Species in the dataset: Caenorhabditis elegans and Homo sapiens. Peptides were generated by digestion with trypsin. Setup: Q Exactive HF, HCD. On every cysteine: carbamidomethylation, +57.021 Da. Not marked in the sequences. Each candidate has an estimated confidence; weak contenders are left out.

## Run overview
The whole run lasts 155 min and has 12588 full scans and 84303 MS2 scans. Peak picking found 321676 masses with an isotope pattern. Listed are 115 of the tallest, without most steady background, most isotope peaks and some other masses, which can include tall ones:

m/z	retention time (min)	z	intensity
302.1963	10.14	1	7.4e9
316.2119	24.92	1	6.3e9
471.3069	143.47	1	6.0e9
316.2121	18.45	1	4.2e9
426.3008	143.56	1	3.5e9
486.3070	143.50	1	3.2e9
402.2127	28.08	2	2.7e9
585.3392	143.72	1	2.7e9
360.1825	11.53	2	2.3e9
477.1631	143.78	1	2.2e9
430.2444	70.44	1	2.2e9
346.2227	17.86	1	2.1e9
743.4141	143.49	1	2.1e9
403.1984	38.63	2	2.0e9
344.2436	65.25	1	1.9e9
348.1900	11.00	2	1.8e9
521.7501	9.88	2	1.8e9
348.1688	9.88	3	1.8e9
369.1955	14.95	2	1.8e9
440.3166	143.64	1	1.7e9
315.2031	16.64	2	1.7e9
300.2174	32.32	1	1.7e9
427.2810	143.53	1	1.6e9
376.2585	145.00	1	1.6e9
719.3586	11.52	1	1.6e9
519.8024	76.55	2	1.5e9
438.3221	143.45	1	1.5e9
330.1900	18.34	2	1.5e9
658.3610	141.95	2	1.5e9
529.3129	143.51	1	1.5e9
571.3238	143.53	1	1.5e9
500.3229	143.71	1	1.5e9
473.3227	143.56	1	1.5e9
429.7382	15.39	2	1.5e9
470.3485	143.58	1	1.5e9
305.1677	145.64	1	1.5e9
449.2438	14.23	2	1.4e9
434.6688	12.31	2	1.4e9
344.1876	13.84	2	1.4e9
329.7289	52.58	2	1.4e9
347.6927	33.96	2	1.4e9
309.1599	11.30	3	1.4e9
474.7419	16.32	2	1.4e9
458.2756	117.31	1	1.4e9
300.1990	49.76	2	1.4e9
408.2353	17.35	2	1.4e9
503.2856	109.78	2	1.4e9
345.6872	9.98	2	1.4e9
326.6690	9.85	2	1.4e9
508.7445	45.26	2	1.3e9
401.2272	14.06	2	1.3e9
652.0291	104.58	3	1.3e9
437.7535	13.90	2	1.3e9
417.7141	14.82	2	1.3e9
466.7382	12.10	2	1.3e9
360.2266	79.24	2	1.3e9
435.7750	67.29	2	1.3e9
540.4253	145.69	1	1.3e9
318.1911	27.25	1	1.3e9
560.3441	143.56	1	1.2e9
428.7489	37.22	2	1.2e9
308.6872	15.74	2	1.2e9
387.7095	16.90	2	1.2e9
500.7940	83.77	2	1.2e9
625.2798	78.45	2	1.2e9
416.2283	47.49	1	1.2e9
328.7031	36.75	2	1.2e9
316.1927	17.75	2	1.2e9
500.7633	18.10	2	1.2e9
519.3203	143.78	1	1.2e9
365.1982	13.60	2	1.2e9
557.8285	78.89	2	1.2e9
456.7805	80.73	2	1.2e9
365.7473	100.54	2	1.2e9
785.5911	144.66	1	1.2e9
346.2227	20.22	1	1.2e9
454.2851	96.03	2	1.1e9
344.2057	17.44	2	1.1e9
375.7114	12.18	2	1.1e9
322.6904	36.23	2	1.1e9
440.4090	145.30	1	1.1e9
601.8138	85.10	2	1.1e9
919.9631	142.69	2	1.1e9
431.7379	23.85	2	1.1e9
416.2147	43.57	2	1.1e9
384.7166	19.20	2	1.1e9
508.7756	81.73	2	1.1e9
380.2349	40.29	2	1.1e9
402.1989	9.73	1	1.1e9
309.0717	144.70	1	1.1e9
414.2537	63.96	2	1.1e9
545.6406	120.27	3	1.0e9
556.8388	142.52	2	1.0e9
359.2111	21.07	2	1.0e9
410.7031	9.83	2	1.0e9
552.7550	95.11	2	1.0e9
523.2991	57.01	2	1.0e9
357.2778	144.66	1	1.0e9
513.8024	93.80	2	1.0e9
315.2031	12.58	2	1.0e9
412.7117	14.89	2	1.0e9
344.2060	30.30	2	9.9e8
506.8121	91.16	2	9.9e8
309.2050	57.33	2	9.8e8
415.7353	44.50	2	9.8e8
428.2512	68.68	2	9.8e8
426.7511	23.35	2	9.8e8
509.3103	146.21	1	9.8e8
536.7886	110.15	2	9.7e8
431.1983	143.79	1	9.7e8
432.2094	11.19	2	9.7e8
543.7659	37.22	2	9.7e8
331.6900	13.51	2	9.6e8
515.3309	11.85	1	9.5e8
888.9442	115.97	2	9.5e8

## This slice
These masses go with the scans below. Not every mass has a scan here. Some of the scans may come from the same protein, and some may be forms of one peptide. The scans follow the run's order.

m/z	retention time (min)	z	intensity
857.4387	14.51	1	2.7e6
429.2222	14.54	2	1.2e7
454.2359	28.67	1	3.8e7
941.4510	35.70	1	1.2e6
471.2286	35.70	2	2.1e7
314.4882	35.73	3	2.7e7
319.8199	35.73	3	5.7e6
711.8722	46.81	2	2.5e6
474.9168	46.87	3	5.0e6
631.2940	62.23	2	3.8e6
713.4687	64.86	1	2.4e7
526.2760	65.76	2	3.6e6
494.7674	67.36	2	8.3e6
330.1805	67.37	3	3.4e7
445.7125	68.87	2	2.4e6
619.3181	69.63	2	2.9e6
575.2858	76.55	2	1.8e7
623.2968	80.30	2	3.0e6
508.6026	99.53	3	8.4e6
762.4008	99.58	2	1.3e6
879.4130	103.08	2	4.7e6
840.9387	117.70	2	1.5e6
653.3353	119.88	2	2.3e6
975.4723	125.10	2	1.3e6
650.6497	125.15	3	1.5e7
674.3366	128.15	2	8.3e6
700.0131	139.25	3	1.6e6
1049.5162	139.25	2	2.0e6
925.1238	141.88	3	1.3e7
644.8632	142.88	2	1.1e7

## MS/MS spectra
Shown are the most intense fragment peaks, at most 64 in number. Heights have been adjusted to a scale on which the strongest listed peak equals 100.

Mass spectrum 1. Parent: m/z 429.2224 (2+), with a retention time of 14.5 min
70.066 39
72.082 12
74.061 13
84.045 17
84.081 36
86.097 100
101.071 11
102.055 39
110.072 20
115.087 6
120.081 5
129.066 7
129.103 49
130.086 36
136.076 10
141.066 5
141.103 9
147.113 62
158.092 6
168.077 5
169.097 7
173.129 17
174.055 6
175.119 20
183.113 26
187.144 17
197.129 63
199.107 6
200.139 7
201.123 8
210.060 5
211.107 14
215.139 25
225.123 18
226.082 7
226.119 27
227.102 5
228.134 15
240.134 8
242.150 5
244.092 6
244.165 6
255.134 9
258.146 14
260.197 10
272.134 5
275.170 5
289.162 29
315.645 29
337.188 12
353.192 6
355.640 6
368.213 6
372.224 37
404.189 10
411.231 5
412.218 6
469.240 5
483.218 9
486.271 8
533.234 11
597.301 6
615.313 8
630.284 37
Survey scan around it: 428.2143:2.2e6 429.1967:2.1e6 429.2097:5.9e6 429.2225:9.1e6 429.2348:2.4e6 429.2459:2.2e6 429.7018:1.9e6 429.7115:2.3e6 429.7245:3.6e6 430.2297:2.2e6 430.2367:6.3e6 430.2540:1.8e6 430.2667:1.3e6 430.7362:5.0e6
Ions assigned: y1 +K = 147.113, y2 +Q = 275.170, y3 +P = 372.224, y4 +N = 486.271, y5 +E = 615.313, y1-H2O = 129.103, y1-NH3 = 130.086, y2-NH3 = 258.146, y4-NH3 = 469.240, y5-H2O = 597.301, b2-H2O = 225.123, a1 = 102.055, a2 = 215.139, imm. P = 70.066, imm. E-H2O = 84.045, imm. K-NH3 = 84.081, imm. L/I = 86.097, imm. Q = 101.071
Peptide call: ELENPQK (confident, 99%)
Source protein: CDK5RAP3 protein homolog (cdkr-3, Q9U2Y2)

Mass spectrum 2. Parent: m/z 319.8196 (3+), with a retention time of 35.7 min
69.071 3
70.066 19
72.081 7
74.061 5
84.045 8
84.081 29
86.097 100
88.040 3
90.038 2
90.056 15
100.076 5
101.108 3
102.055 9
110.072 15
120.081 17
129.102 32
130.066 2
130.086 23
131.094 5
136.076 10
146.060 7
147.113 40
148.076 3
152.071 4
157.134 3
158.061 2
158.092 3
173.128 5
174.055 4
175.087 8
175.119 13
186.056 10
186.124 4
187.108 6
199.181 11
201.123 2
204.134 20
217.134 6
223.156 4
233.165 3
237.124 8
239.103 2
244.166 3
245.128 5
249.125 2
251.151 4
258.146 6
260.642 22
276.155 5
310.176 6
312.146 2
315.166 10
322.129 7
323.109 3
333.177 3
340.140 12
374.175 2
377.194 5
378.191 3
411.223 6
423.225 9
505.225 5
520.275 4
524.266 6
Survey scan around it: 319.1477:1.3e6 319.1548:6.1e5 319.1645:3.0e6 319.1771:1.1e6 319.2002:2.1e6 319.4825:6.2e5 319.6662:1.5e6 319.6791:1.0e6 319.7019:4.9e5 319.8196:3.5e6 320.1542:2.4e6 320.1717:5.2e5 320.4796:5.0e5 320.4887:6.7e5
Ions assigned: y1 +K = 147.113, y1++ = 74.061, y2 +G = 204.134, y3 +E = 333.177, y5 +GD = 505.225, y7++ +HI = 378.191, b2 +W(ox)H = 340.140, y1-H2O = 129.102, y1-NH3 = 130.086, y2-H2O = 186.124, y2-NH3 = 187.108, y3-H2O = 315.166, b2-H2O = 322.129, a1 = 175.087, a2 = 312.146, HI-CO internal = 223.156, HI internal = 251.151, imm. E-H2O = 84.045, imm. K-NH3 = 84.081, imm. L/I = 86.097, imm. D = 88.040, imm. K = 101.108, imm. E = 102.055, imm. H = 110.072
Peptide call: W(ox)HIGDEGK (leaning, 75%)
Source protein: Phosphoenolpyruvate carboxykinase [GTP] (pck-1, O44906), if the peptide is right

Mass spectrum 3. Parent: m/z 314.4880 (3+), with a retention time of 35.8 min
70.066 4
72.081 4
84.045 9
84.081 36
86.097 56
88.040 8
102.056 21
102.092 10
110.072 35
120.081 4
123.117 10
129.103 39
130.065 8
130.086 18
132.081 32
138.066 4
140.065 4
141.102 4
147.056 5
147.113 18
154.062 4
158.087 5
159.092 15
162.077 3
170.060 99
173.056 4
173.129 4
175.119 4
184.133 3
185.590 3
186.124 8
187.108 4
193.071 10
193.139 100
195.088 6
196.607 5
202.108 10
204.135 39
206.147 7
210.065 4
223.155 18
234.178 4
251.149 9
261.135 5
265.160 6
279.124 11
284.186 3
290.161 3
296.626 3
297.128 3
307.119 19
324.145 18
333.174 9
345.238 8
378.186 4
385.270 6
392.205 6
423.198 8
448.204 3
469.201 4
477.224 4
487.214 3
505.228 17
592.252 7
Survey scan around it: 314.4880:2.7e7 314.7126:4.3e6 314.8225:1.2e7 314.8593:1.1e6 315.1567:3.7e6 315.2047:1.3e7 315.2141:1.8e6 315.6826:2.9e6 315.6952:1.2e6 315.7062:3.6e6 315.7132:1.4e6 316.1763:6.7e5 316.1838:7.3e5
Ions assigned: y1 +K = 147.113, y2 +G = 204.135, y3 +E = 333.174, y4 +D = 448.204, y5 +G = 505.228, y7++ +HI = 378.186, b2 +WH = 324.145, y1-H2O = 129.103, y1-NH3 = 130.086, y2-H2O = 186.124, y2-NH3 = 187.108, y3-H2O++ = 158.087, y5-H2O = 487.214, HIGD internal = 423.198, imm. E-H2O = 84.045, imm. K-NH3 = 84.081, imm. L/I = 86.097, imm. D = 88.040, imm. E = 102.056, imm. H = 110.072, imm. W = 159.092
Peptide call: WHIGDEGK (confident, 99%)
Source protein: Phosphoenolpyruvate carboxykinase [GTP] (pck-1, O44906)

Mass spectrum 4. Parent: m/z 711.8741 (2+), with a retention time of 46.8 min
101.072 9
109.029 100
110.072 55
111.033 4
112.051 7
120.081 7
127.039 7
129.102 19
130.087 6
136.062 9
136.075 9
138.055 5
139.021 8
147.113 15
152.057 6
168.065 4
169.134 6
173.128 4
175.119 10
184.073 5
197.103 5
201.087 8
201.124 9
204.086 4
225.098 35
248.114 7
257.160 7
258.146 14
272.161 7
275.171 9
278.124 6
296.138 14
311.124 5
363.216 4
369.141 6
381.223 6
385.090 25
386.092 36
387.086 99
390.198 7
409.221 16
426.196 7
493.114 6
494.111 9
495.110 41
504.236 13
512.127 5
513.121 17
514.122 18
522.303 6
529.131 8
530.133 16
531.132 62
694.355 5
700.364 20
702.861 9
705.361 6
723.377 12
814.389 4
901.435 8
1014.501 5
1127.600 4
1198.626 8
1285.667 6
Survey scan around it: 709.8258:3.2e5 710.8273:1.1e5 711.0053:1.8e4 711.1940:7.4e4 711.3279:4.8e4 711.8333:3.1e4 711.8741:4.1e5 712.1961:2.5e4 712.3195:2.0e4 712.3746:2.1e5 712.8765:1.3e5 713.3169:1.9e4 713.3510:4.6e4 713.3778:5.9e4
Ions assigned: y1 +K = 147.113, y2 +Q = 275.171, y3 +D = 390.198, y4 +N = 504.236, y6 +PV = 700.364, y7 +N = 814.389, y8 +S = 901.435, y10 +IL = 1127.600, y11 +A = 1198.626, y12 +S = 1285.667, b2 +HS = 225.098, b3 +A = 296.138, b4 +I = 409.221, b5 +L = 522.303, b7 +SN = 723.377, y1-H2O = 129.102, y1-NH3 = 130.087, y2-H2O = 257.160, y2-NH3 = 258.146, b3-H2O = 278.124, b7-H2O = 705.361, a2 = 197.103, a4 = 381.223, prec-H2O++ = 702.861, SAI internal = 272.161, PVND internal = 426.196, imm. Q = 101.072, imm. H = 110.072
Peptide call: HSAILSNPVNDQK (confident, 99%)
Source protein: Syntaxin-1A homolog (unc-64, O16000)

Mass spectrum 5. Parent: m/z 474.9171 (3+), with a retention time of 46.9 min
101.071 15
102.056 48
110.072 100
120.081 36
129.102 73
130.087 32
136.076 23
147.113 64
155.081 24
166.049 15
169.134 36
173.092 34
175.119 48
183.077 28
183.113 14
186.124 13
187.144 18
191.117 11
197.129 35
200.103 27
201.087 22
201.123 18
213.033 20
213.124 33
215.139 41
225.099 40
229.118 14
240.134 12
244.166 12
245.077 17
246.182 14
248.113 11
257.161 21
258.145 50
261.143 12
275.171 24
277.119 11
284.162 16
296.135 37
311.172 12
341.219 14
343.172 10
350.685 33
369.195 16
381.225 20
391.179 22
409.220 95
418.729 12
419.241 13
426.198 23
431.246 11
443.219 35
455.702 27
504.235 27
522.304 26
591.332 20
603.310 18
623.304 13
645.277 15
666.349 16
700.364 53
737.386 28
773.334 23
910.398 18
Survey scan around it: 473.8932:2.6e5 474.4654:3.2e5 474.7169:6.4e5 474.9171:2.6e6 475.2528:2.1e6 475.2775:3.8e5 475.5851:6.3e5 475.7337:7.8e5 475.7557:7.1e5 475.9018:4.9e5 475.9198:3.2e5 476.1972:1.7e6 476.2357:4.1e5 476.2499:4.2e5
The same neutral mass as scan 4, in a different charge state and at about the same time. The peaks in common include scan 4's b2, b3, b4, b5, y1, y2 and y6.
Ions assigned: y1 +K = 147.113, y2 +Q = 275.171, y5 +VND = 603.310, y6 +P = 700.364, y6++ = 350.685, b2 +HS = 225.099, b3 +A = 296.135, b4 +I = 409.220, b5 +L = 522.304, y1-H2O = 129.102, y1-NH3 = 130.087, y2-H2O = 257.161, y2-NH3 = 258.145, b6-H2O = 591.332, a4 = 381.225, NPV internal = 311.172, PVND internal = 426.198, imm. Q = 101.071, imm. H = 110.072
Peptide call: HSAILSNPVNDQK (confident, 99%)
Source protein: Syntaxin-1A homolog (unc-64, O16000)

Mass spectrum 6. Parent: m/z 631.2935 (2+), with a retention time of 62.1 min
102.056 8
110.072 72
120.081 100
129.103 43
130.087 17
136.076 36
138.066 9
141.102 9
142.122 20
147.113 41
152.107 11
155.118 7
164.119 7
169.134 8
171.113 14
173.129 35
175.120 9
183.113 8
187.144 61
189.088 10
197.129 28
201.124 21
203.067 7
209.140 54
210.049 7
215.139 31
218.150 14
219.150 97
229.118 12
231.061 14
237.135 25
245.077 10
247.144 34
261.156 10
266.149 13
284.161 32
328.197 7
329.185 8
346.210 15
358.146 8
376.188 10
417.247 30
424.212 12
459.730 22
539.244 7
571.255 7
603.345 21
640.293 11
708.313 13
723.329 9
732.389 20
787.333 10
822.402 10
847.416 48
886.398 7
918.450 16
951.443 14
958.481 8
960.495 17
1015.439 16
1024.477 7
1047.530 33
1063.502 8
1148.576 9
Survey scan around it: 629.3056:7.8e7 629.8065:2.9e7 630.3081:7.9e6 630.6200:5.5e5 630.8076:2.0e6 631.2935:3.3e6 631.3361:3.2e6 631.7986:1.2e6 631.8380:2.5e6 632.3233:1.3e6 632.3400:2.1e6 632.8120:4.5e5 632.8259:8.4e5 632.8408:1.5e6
Ions assigned: y1 +K = 147.113, y2 +N = 261.156, y4 +DY = 539.244, y5 +T = 640.293, y6 +M(ox) = 787.333, y7 +V = 886.398, y8 +E = 1015.439, b2 +FV = 247.144, b3 +E = 376.188, y1-H2O = 129.103, y1-NH3 = 130.087, y6-CH4SO = 723.329, y7-CH4SO = 822.402, y8-CH4SO = 951.443, a2 = 219.150, imm. E = 102.056, imm. F = 120.081, imm. Y = 136.076
Peptide call: FVEVM(ox)TDYNK (confident, 99%)
Source protein: Syntaxin-1A homolog (unc-64, O16000)
Probably mixed in: LTSIDESVAQAK [z=2] - b2 = 215.139, y2 = 218.150, y3 = 346.210, y4 = 417.247, y6 = 603.345, y7 = 732.389, y8 = 847.416, y9 = 960.495, y10 = 1047.530, y11 = 1148.576

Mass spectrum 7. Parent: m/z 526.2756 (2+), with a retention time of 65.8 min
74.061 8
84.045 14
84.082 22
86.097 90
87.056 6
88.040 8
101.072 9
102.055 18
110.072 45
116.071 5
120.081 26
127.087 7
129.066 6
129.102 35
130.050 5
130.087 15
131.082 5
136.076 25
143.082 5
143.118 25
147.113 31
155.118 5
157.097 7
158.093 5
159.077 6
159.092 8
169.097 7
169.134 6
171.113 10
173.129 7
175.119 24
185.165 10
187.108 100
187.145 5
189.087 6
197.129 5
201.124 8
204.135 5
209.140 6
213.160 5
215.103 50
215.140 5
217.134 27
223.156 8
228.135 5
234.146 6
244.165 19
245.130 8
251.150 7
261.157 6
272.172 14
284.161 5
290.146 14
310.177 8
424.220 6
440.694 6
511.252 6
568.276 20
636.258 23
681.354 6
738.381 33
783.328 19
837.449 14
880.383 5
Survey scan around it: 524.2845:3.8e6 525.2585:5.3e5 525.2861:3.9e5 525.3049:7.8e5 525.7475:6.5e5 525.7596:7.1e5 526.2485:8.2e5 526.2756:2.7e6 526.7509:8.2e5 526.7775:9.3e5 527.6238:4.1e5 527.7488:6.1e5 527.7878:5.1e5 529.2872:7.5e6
Ions assigned: y1 +K = 147.113, y2 +Y = 310.177, y3 +N = 424.220, y4 +S = 511.252, y5 +G = 568.276, y6 +L = 681.354, y7 +G = 738.381, y8 +V = 837.449, b2 +DV = 215.103, y1-H2O = 129.102, y1-NH3 = 130.087, a1 = 88.040, a2 = 187.108, GL-CO internal = 143.118, VG internal = 157.097, GL internal = 171.113, GLG internal = 228.135, imm. K-NH3 = 84.082, imm. L/I = 86.097, imm. N = 87.056, imm. Y = 136.076
Peptide call: DVVGLGSNYK (confident, 99%)
Source protein: Neuroblastoma-amplified sequence (smgl-1, P90841)

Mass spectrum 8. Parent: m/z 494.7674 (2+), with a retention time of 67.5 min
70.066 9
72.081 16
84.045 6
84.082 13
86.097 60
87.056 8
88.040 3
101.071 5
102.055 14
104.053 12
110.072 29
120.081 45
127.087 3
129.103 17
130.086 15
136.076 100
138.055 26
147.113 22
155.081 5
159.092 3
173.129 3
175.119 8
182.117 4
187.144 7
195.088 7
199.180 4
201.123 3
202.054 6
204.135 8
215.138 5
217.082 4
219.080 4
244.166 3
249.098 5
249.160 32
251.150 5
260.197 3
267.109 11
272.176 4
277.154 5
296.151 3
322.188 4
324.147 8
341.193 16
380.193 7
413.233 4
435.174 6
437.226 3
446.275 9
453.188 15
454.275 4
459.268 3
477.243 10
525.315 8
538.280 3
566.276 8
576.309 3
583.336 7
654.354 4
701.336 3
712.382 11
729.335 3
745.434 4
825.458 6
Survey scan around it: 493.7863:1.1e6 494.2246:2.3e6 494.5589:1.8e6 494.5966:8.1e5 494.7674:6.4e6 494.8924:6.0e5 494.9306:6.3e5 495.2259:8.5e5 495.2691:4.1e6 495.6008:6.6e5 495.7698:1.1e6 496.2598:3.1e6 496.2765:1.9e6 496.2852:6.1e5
Ions assigned: y1 +K = 147.113, y2 +I = 260.197, y3 +W = 446.275, y4 +H = 583.336, y5 +E = 712.382, y6 +L = 825.458, y6++ = 413.233, b2 +YL = 277.154, b5 +EHW = 729.335, y1-H2O = 129.103, y1-NH3 = 130.086, a2 = 249.160, a5 = 701.336, EH-H2O internal = 249.098, EH internal = 267.109, HW-CO internal = 296.151, HW internal = 324.147, LEH internal = 380.193, EHW-H2O internal = 435.174, HWI internal = 437.226, EHW internal = 453.188, LEHW internal = 566.276, imm. E-H2O = 84.045, imm. K-NH3 = 84.082, imm. L/I = 86.097, imm. E = 102.055, imm. H = 110.072, imm. Y = 136.076, imm. W = 159.092
Peptide call: YLEHWIK (confident, 99%)
Source protein: Phosphoenolpyruvate carboxykinase [GTP] (pck-1, O44906)

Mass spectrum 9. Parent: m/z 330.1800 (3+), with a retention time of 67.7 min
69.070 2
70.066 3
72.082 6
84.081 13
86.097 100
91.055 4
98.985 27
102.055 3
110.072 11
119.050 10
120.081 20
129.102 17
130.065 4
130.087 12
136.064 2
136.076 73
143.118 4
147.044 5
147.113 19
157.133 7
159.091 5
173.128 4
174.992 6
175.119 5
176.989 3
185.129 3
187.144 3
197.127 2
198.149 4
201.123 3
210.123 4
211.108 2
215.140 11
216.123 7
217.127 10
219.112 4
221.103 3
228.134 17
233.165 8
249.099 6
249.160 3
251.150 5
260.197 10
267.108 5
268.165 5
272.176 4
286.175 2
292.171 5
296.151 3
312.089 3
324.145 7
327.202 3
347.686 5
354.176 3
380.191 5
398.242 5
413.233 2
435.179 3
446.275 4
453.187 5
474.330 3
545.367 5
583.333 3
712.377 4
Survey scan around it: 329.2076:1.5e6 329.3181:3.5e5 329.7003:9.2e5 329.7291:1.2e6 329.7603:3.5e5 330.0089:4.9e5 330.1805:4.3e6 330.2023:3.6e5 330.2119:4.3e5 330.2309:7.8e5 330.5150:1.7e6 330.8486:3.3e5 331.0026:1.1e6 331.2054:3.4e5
Same neutral mass as scan 8, in a different charge state and at about the same time. The peaks in common include scan 8's y1, y2, y3, y4, y5 and y6++.
Ions assigned: y1 +K = 147.113, y2 +I = 260.197, y3 +W = 446.275, y4 +H = 583.333, y4++ = 292.171, y5 +E = 712.377, y6++ +L = 413.233, y1-H2O = 129.102, y1-NH3 = 130.087, y5-H2O++ = 347.686, a2 = 249.160, EH-H2O internal = 249.099, EH internal = 267.108, HW-CO internal = 296.151, HW internal = 324.145, LEH internal = 380.191, EHW-H2O internal = 435.179, EHW internal = 453.187, imm. K-NH3 = 84.081, imm. L/I = 86.097, imm. E = 102.055, imm. H = 110.072, imm. Y = 136.076, imm. W = 159.091
Peptide call: YLEHWIK (confident, 99%)
Source protein: Phosphoenolpyruvate carboxykinase [GTP] (pck-1, O44906)

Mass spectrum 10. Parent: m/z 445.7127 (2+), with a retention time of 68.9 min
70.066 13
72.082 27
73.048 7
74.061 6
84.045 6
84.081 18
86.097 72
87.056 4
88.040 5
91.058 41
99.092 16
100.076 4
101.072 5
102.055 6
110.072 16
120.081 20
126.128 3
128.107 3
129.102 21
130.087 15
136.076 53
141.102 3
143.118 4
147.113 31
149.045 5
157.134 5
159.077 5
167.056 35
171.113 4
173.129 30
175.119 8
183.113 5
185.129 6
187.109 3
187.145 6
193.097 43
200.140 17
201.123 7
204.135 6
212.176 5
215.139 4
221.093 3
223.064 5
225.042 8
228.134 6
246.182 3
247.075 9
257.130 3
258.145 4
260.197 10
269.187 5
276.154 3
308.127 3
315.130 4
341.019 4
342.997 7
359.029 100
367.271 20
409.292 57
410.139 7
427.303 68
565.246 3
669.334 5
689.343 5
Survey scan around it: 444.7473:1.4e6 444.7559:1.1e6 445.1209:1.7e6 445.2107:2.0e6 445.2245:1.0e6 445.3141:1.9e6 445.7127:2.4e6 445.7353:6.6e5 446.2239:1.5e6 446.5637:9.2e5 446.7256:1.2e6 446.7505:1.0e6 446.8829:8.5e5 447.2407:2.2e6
Ions assigned: no assignments
Peptide call: no confident match

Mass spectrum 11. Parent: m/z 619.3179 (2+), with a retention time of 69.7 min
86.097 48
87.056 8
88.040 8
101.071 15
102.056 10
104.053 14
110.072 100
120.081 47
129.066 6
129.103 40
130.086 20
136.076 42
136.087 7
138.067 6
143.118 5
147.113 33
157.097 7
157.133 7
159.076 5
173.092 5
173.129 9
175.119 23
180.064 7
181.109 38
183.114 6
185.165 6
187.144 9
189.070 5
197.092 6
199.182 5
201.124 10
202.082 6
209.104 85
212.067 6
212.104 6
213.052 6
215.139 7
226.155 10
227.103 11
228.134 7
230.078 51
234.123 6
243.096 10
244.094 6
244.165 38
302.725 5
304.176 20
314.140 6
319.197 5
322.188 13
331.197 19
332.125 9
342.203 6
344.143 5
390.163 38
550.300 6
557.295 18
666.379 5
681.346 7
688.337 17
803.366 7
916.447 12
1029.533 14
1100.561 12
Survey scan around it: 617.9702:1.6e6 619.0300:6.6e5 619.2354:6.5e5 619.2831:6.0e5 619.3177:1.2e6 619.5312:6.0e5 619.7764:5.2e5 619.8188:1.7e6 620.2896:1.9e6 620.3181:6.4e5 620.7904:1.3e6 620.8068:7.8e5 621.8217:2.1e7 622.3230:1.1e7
Ions assigned: y1 +K = 147.113, y2 +P = 244.165, y3 +S = 331.197, y5 +PE = 557.295, y6 +M = 688.337, y7 +D = 803.366, y8 +L = 916.447, y9 +I = 1029.533, y10 +A = 1100.561, b2 +HA = 209.104, b3 +I = 322.188, b5 +LD = 550.300, b6 +M = 681.346, y1-H2O = 129.103, y1-NH3 = 130.086, y2-H2O = 226.155, b3-H2O = 304.176, a2 = 181.109, PE internal = 227.103, ILD internal = 342.203, imm. L/I = 86.097, imm. D = 88.040, imm. E = 102.056, imm. M = 104.053, imm. H = 110.072
Peptide call: HAILDMPESPK (confident, 99%)
Source protein: CDK5RAP3 protein homolog (cdkr-3, Q9U2Y2)

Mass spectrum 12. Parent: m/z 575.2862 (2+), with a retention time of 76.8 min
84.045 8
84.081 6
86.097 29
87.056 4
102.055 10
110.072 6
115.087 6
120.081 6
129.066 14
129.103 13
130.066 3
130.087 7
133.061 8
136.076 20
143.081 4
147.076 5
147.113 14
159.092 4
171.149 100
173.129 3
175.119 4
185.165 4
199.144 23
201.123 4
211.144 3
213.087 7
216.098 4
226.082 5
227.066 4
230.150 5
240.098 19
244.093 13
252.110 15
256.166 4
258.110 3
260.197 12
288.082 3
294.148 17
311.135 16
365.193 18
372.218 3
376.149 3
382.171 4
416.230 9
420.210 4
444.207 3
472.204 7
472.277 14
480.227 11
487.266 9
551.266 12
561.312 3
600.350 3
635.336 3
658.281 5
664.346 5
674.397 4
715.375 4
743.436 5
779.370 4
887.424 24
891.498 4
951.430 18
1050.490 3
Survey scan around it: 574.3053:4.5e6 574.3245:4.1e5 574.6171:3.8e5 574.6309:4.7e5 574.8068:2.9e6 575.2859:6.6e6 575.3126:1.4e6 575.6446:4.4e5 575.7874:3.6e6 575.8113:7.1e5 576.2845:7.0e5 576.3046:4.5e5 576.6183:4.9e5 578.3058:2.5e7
Ions assigned: y1 +K = 147.113, y2 +M(ox) = 294.148, y3 +W = 480.227, y4 +A = 551.266, y5 +I = 664.346, y6 +D = 779.370, y8 +GD = 951.430, y9 +V = 1050.490, b2 +VV = 199.144, b3 +G = 256.166, y1-H2O = 129.103, y1-NH3 = 130.087, y2-CH4SO = 230.150, y3-CH4SO = 416.230, y4-CH4SO = 487.266, y5-CH4SO = 600.350, y6-CH4SO = 715.375, y8-CH4SO = 887.424, a2 = 171.149, GDD internal = 288.082, imm. K-NH3 = 84.081, imm. L/I = 86.097, imm. W = 159.092
Peptide call: VVGDDIAWM(ox)K (confident, 99%)
Source protein: Phosphoenolpyruvate carboxykinase [GTP] (pck-1, O44906)

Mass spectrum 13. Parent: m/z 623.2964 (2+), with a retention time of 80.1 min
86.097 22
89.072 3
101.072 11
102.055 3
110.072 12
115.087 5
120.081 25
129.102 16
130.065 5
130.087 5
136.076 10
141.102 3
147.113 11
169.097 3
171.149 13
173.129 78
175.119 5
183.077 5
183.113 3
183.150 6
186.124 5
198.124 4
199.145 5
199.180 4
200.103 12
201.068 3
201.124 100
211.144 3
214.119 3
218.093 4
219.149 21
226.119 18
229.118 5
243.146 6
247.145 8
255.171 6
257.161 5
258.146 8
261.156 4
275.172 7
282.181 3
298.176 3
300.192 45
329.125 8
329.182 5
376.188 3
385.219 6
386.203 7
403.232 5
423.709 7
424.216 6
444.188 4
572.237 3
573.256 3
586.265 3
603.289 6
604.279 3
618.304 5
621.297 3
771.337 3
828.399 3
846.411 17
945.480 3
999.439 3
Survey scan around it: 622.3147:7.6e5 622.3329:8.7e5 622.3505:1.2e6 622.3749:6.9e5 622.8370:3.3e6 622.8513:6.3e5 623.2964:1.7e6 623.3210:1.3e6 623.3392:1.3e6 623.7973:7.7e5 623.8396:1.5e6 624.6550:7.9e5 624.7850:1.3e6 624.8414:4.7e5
Relative to scan 6, the neutral mass is about 15.99 Da lighter. Recurring here: scan 6's b2, b3, y1 and y2. Moved by the same mass: that scan's y6 to 771.337, y8 to 999.439.
Ions assigned: y1 +K = 147.113, y2 +N = 261.156, y3 +Y = 424.216, y6 +MTD = 771.337, y8 +EV = 999.439, b2 +FV = 247.145, b3 +E = 376.188, y1-H2O = 129.102, y1-NH3 = 130.087, y2-H2O = 243.146, a2 = 219.149, imm. E = 102.055, imm. F = 120.081, imm. Y = 136.076
Peptide call: FVEVMTDYNK (confident, 99%)
Source protein: Syntaxin-1A homolog (unc-64, O16000)

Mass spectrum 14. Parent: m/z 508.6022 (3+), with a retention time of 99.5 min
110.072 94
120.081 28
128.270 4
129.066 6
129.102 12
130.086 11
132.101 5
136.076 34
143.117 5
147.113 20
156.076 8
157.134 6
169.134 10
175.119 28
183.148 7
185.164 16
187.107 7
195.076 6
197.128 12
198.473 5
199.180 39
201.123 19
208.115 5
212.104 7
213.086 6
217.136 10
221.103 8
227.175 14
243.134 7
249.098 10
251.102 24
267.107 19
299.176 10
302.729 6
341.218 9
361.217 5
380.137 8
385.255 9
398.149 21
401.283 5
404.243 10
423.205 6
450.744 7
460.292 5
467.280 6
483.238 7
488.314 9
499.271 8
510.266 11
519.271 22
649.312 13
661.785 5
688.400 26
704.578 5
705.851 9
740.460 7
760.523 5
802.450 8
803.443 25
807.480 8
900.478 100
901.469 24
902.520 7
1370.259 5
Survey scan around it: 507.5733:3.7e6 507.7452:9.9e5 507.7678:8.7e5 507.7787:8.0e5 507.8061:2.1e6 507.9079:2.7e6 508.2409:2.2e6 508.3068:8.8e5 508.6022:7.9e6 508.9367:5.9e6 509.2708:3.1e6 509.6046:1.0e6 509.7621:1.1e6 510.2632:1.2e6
Ions assigned: y1 +R = 175.119, y3 +LI = 401.283, y4 +S = 488.314, y6 +AE = 688.400, y8 +PD = 900.478, y8++ = 450.744, y9++ +H = 519.271, y11++ +ME = 649.312, y12++ +L = 705.851, b2 +IL = 227.175, y9-H2O++ = 510.266, a2 = 199.180, SL internal = 201.123, PD internal = 213.086, EH-H2O internal = 249.098, EH internal = 267.107, MEH-H2O internal = 380.137, MEH internal = 398.149, imm. H = 110.072
Peptide call: ILMEHPDAESLIR (confident, 99%)
Source protein: Neuroblastoma-amplified sequence (smgl-1, P90841)

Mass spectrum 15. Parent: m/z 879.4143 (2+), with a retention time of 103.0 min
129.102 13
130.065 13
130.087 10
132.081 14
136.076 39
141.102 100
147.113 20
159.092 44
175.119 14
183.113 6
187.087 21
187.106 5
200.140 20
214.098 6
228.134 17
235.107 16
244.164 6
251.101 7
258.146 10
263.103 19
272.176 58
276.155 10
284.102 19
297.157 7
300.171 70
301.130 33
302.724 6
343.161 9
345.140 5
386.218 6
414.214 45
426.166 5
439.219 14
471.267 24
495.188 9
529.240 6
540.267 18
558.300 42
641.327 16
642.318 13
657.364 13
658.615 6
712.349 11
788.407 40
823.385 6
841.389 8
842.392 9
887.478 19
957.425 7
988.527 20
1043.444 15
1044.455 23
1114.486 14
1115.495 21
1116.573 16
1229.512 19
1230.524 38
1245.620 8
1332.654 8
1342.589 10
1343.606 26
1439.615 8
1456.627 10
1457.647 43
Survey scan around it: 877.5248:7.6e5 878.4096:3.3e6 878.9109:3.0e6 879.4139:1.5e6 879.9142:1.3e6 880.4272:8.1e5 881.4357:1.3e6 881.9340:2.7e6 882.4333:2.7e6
Ions assigned: y1 +R = 175.119, y4 +PAQ = 471.267, y5 +S = 558.300, y6 +V = 657.364, y7 +M = 788.407, y8 +V = 887.478, y9 +T = 988.527, y10 +Q = 1116.573, y11 +E = 1245.620, y12 +S = 1332.654, b2 +DF = 263.103, b3 +Y = 426.166, b4-H2O = 495.188, a2 = 235.107, PAQ internal = 297.157, SEQ internal = 345.140, imm. Y = 136.076
Peptide call: DFYSEQTVMVSPAQR (confident, 99%)
Source protein: Neuroblastoma-amplified sequence (smgl-1, P90841)
Probably mixed in: IWNLDASDEATTYEK [z=2] - y1 = 147.113, y2 = 276.155, b2 = 300.171, b3 = 414.214, y3 = 439.219, y4 = 540.267, y6 = 712.349, y7 = 841.389, y10 = 1114.486, b10 = 1115.495, y11 = 1229.512

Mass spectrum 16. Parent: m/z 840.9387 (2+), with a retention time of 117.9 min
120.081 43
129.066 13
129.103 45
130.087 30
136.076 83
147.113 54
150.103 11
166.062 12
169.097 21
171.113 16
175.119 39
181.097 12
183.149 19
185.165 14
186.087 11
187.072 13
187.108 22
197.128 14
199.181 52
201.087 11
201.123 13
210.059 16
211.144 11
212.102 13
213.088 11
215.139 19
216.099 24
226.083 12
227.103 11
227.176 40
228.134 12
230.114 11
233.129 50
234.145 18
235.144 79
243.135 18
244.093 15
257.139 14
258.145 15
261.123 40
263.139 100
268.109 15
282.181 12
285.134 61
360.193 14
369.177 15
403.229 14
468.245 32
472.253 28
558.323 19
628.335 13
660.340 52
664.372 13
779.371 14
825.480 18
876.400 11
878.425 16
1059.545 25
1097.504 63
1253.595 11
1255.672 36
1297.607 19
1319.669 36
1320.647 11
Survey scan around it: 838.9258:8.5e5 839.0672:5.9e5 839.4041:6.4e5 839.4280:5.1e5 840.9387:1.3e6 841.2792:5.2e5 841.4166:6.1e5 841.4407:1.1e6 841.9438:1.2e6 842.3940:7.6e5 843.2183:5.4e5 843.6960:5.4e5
Ions assigned: y1 +K = 147.113, y2 +S = 234.145, y6 = 558.323, y9 +GPI = 825.480, y11 +SM(ox) = 1059.545, y13 +PY = 1319.669, y13++ = 660.340, b2 +YV = 263.139, y1-H2O = 129.103, y1-NH3 = 130.087, y13-CH4SO = 1255.672, y13-CH4SO++ = 628.335, a2 = 235.144, GGP internal = 212.102, IGG internal = 228.134, VPY internal = 360.193, imm. Y = 136.076
Peptide call: YVVPYSM(ox)GPIGGPLSK (fairly confident, 90%)
Source protein: Phosphoenolpyruvate carboxykinase [GTP] (pck-1, O44906)

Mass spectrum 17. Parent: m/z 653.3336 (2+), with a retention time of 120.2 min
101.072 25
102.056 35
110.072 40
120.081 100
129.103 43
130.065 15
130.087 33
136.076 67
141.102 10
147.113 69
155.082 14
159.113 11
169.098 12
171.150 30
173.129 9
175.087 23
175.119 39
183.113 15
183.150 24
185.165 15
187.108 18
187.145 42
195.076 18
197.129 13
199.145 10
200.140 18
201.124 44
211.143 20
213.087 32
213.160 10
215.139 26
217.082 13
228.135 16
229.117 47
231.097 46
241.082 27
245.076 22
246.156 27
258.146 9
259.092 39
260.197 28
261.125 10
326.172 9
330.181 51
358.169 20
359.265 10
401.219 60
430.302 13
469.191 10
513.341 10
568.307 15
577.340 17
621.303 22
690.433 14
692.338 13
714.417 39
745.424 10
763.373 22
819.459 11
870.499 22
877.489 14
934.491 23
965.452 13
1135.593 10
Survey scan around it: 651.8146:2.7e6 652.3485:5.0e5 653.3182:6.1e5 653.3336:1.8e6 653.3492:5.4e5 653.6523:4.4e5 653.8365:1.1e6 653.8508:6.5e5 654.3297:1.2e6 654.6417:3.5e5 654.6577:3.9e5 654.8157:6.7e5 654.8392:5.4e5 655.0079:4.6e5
Ions assigned: y1 +K = 147.113, y2 +I = 260.197, y3 +V = 359.265, y4 +A = 430.302, y5 +M(ox) = 577.340, y7 +EL = 819.459, y8 +D = 934.491, b2 +EE = 259.092, y1-H2O = 129.103, y1-NH3 = 130.087, y5-CH4SO = 513.341, y8-CH4SO = 870.499, b2-H2O = 241.082, b4-H2O = 469.191, a1 = 102.056, a2 = 231.097
Peptide call: EELDELM(ox)AVIK (confident, 99%)
Source protein: Syntaxin-1A homolog (unc-64, O16000)

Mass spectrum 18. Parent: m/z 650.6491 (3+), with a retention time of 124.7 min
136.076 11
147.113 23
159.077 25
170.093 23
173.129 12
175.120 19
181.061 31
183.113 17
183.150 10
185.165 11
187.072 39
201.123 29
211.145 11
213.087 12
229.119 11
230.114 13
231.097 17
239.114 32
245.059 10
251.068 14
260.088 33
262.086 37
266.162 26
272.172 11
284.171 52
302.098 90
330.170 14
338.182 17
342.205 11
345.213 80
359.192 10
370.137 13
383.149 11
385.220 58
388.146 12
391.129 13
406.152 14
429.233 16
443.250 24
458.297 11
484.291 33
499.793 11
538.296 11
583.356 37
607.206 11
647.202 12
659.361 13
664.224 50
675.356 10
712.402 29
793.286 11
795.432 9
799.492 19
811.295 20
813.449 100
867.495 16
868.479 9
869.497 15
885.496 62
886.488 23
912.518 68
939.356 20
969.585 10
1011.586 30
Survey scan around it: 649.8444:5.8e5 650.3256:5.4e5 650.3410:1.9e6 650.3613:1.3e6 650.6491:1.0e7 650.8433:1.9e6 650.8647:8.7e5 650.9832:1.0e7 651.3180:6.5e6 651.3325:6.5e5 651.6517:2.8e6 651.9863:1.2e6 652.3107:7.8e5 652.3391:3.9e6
Ions assigned: y1 +K = 147.113, y2 +H = 284.171, y3 +T = 385.220, y4 +V = 484.291, y5 +V = 583.356, y6 +E = 712.402, y7 +T = 813.449, y8 +V = 912.518, y9 +V = 1011.586, b2 +NM(ox) = 262.086, b3 +E = 391.129, b5 +TD = 607.206, b6 +G = 664.224, b7 +F = 811.295, b8 +Q = 939.356, y2-H2O = 266.162, y7-H2O = 795.432, b2-NH3 = 245.059, b6-NH3 = 647.202, b7-H2O = 793.286, VT-CO internal = 173.129, VT-H2O internal = 183.113, VT internal = 201.123, ET-H2O internal = 213.087, EV internal = 229.119, ET internal = 231.097, TH internal = 239.114, VTE internal = 330.170, VTH internal = 338.182, VVTE internal = 429.233
Peptide call: NM(ox)ETDGFQVVTEVVTHK (confident, 99%)
Source protein: Phosphoenolpyruvate carboxykinase [GTP] (pck-1, O44906)

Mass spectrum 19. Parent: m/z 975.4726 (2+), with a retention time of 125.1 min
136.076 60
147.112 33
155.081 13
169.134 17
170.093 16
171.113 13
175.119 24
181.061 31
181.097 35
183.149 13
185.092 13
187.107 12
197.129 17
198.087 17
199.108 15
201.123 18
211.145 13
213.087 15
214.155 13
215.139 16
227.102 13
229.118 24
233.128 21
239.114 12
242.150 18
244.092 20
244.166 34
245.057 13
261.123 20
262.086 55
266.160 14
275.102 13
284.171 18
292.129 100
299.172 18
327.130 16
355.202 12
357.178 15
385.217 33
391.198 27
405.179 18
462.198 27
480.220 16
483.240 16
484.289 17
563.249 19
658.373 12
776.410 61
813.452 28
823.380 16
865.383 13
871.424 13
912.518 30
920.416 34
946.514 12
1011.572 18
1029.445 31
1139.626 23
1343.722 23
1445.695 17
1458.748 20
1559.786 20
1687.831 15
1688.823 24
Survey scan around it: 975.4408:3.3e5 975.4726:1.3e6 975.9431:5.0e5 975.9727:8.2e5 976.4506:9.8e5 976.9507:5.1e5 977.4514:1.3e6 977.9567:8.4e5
The same neutral mass as scan 18, at another charge and at about the same time. Recurring here: scan 18's b2, y1, y2, y3, y4, y7, y8 and y9.
Ions assigned: y1 +K = 147.112, y2 +H = 284.171, y3 +T = 385.217, y4 +V = 484.289, y7 +TEV = 813.452, y8 +V = 912.518, y9 +V = 1011.572, y10 +Q = 1139.626, y12 +GF = 1343.722, y13 +D = 1458.748, y14 +T = 1559.786, y15 +E = 1688.823, b2 +NM(ox) = 262.086, y2-H2O = 266.160, b2-CH4SO = 198.087, b2-NH3 = 245.057, b3-CH4SO = 327.130
Peptide call: NM(ox)ETDGFQVVTEVVTHK (confident, 99%)
Source protein: Phosphoenolpyruvate carboxykinase [GTP] (pck-1, O44906)

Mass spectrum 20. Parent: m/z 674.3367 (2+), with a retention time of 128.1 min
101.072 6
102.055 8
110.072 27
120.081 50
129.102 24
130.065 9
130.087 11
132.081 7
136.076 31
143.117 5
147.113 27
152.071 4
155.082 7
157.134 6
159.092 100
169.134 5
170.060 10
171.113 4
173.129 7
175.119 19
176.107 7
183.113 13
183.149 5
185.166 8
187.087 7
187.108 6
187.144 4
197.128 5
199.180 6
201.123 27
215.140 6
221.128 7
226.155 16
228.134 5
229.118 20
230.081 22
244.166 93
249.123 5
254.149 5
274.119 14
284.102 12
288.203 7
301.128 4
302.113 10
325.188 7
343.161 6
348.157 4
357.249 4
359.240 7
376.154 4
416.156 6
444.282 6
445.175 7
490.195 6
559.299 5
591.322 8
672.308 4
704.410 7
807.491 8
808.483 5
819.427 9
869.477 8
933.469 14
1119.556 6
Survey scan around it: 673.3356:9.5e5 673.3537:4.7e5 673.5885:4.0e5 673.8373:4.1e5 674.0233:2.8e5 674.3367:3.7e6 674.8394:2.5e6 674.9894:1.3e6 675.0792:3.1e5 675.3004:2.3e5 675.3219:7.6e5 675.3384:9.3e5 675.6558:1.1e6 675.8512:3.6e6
Ions assigned: y1 +K = 147.113, y2 +P = 244.166, y3 +I = 357.249, y4 +S = 444.282, y5 +M(ox) = 591.322, y6 +L = 704.410, y7 +D = 819.427, y8 +N = 933.469, y9 +W = 1119.556, b2 +ID = 229.118, y1-H2O = 129.102, y1-NH3 = 130.087, y2-H2O = 226.155, y8-CH4SO = 869.477, a2 = 201.123, DW-CO internal = 274.119, WN internal = 301.128, DW internal = 302.113, NDL internal = 343.161, LM(ox)S internal = 348.157, DLM(ox) internal = 376.154, DWN internal = 416.156, NDLM(ox) internal = 490.195, imm. W = 159.092
Peptide call: IDWNDLM(ox)SIPK (confident, 99%)
Source protein: Phosphoenolpyruvate carboxykinase [GTP] (pck-1, O44906)

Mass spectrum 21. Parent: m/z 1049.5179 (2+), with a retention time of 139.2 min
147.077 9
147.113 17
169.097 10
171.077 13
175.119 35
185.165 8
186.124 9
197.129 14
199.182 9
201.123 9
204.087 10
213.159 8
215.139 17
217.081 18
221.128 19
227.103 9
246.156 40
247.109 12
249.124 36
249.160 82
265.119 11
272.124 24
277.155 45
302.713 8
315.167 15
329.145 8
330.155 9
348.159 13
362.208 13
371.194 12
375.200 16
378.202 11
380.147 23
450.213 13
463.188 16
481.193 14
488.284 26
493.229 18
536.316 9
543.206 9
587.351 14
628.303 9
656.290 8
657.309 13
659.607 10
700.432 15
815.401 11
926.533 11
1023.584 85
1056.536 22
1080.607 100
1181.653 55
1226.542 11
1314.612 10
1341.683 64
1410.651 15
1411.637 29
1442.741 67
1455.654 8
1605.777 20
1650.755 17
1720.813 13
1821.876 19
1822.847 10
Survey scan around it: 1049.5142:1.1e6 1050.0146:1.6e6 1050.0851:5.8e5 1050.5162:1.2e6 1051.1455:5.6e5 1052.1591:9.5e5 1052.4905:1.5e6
Ions assigned: y1 +R = 175.119, y2 +A = 246.156, y3 +E = 375.200, y4 +L = 488.284, y5 +V = 587.351, y6 +L = 700.432, y8 +PE = 926.533, y9 +P = 1023.584, y10 +G = 1080.607, y11 +T = 1181.653, y12 +C = 1341.683, y13 +T = 1442.741, y15 +DY = 1720.813, y16 +T = 1821.876, b2 +YI = 277.155, b3 +T = 378.202, b4 +D = 493.229, b5 +Y = 656.290, a2 = 249.160, LV-CO internal = 185.165, IT-H2O internal = 197.129, LV internal = 213.159, IT internal = 215.139, TD internal = 217.081, PE internal = 227.103, YT-H2O internal = 247.109, YT internal = 265.119, TDY internal = 380.147, TDYT internal = 481.193
Peptide call: YITDYTCTGPPELVLEAR (confident, 99%)
Source protein: Phospholipid phosphatase homolog 1.2 homolog (plpp-1.2, Q10022)

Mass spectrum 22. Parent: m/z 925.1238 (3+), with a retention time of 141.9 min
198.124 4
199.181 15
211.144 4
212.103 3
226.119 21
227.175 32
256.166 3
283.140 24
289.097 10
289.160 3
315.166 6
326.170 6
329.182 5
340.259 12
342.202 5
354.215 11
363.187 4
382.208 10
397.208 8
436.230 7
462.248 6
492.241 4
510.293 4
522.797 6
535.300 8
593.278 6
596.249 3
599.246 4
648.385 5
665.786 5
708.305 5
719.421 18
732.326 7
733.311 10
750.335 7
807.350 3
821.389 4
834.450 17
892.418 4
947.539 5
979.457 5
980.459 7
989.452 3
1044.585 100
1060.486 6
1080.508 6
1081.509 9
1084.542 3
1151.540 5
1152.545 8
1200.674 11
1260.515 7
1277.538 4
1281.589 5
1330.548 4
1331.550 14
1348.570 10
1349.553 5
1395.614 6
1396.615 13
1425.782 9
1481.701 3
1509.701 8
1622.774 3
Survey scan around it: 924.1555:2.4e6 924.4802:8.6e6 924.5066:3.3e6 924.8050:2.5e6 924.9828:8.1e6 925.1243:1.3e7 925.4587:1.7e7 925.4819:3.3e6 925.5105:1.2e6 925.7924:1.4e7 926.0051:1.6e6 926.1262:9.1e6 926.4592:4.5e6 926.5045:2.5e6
Ions assigned: y3 +GGR = 289.160, y4 +F = 436.230, y5 +V = 535.300, y6 +I = 648.385, y7 +A = 719.421, y8 +D = 834.450, y9 +I = 947.539, y10 +P = 1044.585, y10++ = 522.797, y12 +GV = 1200.674, y14 +PQ = 1425.782, b2 +QC = 289.097, b6 = 750.335, b10 = 1277.538, b11 +A = 1348.570, b5-NH3 = 596.249, b6-H2O = 732.326, b6-NH3 = 733.311, b10-NH3 = 1260.515, b11-NH3 = 1331.550, b11-H2O++ = 665.786, b14-NH3++ = 807.350, PQ-CO internal = 198.124, PI internal = 211.144, PN internal = 212.103, PQ internal = 226.119, PQG internal = 283.140, PID internal = 326.170, PQGV internal = 382.208, PIDA internal = 397.208, PNIH internal = 462.248, PIDAI internal = 510.293, PDWEA internal = 599.246
Peptide call: QCPNIHPDWEAPQGVPIDAIVFGGR (confident, 99%)
Source protein: Phosphoenolpyruvate carboxykinase [GTP] (pck-1, O44906)
Probably mixed in: ILLLDEATSALDTESEK [z=2] - b2 = 227.175, b3 = 340.259, y3 = 363.187, y5 = 593.278, y6 = 708.305, y7 = 821.389, y9 = 979.457, y10 = 1080.508, y11 = 1151.540, y13 = 1395.614

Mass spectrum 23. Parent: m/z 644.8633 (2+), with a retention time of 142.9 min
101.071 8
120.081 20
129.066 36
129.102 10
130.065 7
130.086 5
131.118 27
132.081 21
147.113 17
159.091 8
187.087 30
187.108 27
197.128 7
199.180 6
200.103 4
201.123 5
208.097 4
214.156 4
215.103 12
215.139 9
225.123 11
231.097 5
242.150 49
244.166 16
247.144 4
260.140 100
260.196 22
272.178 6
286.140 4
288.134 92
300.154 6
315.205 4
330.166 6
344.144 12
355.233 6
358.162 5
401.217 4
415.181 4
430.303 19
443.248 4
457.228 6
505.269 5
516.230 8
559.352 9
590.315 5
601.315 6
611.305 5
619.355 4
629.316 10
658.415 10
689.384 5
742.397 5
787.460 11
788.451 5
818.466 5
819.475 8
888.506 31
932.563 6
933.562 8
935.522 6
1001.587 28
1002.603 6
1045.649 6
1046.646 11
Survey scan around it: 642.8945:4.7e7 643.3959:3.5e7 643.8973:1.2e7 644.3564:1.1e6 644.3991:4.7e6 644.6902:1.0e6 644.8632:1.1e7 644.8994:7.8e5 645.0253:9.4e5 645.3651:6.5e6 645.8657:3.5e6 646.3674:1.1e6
Ions assigned: y1 +K = 147.113, y2 +L = 260.196, y4 +GI = 430.303, y5 +E = 559.352, y6 +V = 658.415, y7 +E = 787.460, y8 +T = 888.506, y9 +I = 1001.587, b2 +TW = 288.134, b3 +I = 401.217, y1-H2O = 129.102, y1-NH3 = 130.086, a2 = 260.140, IT-H2O internal = 197.128, IT internal = 215.139, TE internal = 231.097, VEG internal = 286.140, EGI internal = 300.154, TEV internal = 330.166, EVE internal = 358.162, EVEG internal = 415.181, ITEV internal = 443.248, imm. W = 159.091
Peptide call: TWITEVEGILK (confident, 99%)
Source protein: CDK5RAP3 protein homolog (cdkr-3, Q9U2Y2)

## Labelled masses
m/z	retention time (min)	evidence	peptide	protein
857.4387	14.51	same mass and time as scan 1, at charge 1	ELENPQK	cdkr-3
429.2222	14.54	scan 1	ELENPQK	cdkr-3
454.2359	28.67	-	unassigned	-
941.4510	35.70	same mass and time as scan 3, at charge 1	WHIGDEGK	pck-1
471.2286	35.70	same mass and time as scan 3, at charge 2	WHIGDEGK	pck-1
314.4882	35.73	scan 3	WHIGDEGK	pck-1
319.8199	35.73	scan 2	W(ox)HIGDEGK (uncertain)	pck-1, if the peptide is right
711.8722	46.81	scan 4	HSAILSNPVNDQK	unc-64
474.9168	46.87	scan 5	HSAILSNPVNDQK	unc-64
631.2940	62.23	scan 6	FVEVM(ox)TDYNK	unc-64
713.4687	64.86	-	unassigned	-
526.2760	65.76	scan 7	DVVGLGSNYK	smgl-1
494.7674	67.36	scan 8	YLEHWIK	pck-1
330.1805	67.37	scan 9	YLEHWIK	pck-1
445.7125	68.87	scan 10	unassigned	-
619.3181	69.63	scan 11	HAILDMPESPK	cdkr-3
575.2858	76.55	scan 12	VVGDDIAWM(ox)K	pck-1
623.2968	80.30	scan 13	FVEVMTDYNK	unc-64
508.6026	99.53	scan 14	ILMEHPDAESLIR	smgl-1
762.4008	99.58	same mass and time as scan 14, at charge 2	ILMEHPDAESLIR	smgl-1
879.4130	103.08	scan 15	DFYSEQTVMVSPAQR	smgl-1
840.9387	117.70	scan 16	YVVPYSM(ox)GPIGGPLSK	pck-1
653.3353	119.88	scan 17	EELDELM(ox)AVIK	unc-64
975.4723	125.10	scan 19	NM(ox)ETDGFQVVTEVVTHK	pck-1
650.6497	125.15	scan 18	NM(ox)ETDGFQVVTEVVTHK	pck-1
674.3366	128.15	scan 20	IDWNDLM(ox)SIPK	pck-1
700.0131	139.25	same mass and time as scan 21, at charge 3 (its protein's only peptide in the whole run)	YITDYTCTGPPELVLEAR	plpp-1.2 (rests on one peptide)
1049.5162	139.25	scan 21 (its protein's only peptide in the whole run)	YITDYTCTGPPELVLEAR	plpp-1.2 (rests on one peptide)
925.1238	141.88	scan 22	QCPNIHPDWEAPQGVPIDAIVFGGR	pck-1
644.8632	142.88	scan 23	TWITEVEGILK	cdkr-3

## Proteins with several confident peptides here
- Scans 1, 11 and 23: 3 peptides of CDK5RAP3 protein homolog (cdkr-3, Q9U2Y2). These scans cover residues 41-51 and 377-394 of its 489 residues.
- Scans 3, 8, 9, 12, 16, 18, 19, 20 and 22: 7 peptides of Phosphoenolpyruvate carboxykinase [GTP] (pck-1, O44906). These scans cover residues 10-26, 158-173, 325-334, 419-426, 440-464, 521-527 and 601-611 of its 651 residues. Scan 2 may belong here too.
- Scans 4, 5, 6, 13 and 17: 3 peptides of Syntaxin-1A homolog (unc-64, O16000). These scans cover residues 60-72, 75-85 and 128-137 of its 291 residues.
- Scans 7, 14 and 15: 3 peptides of Neuroblastoma-amplified sequence (smgl-1, P90841). These scans cover residues 370-384, 662-674 and 1059-1068 of its 1615 residues.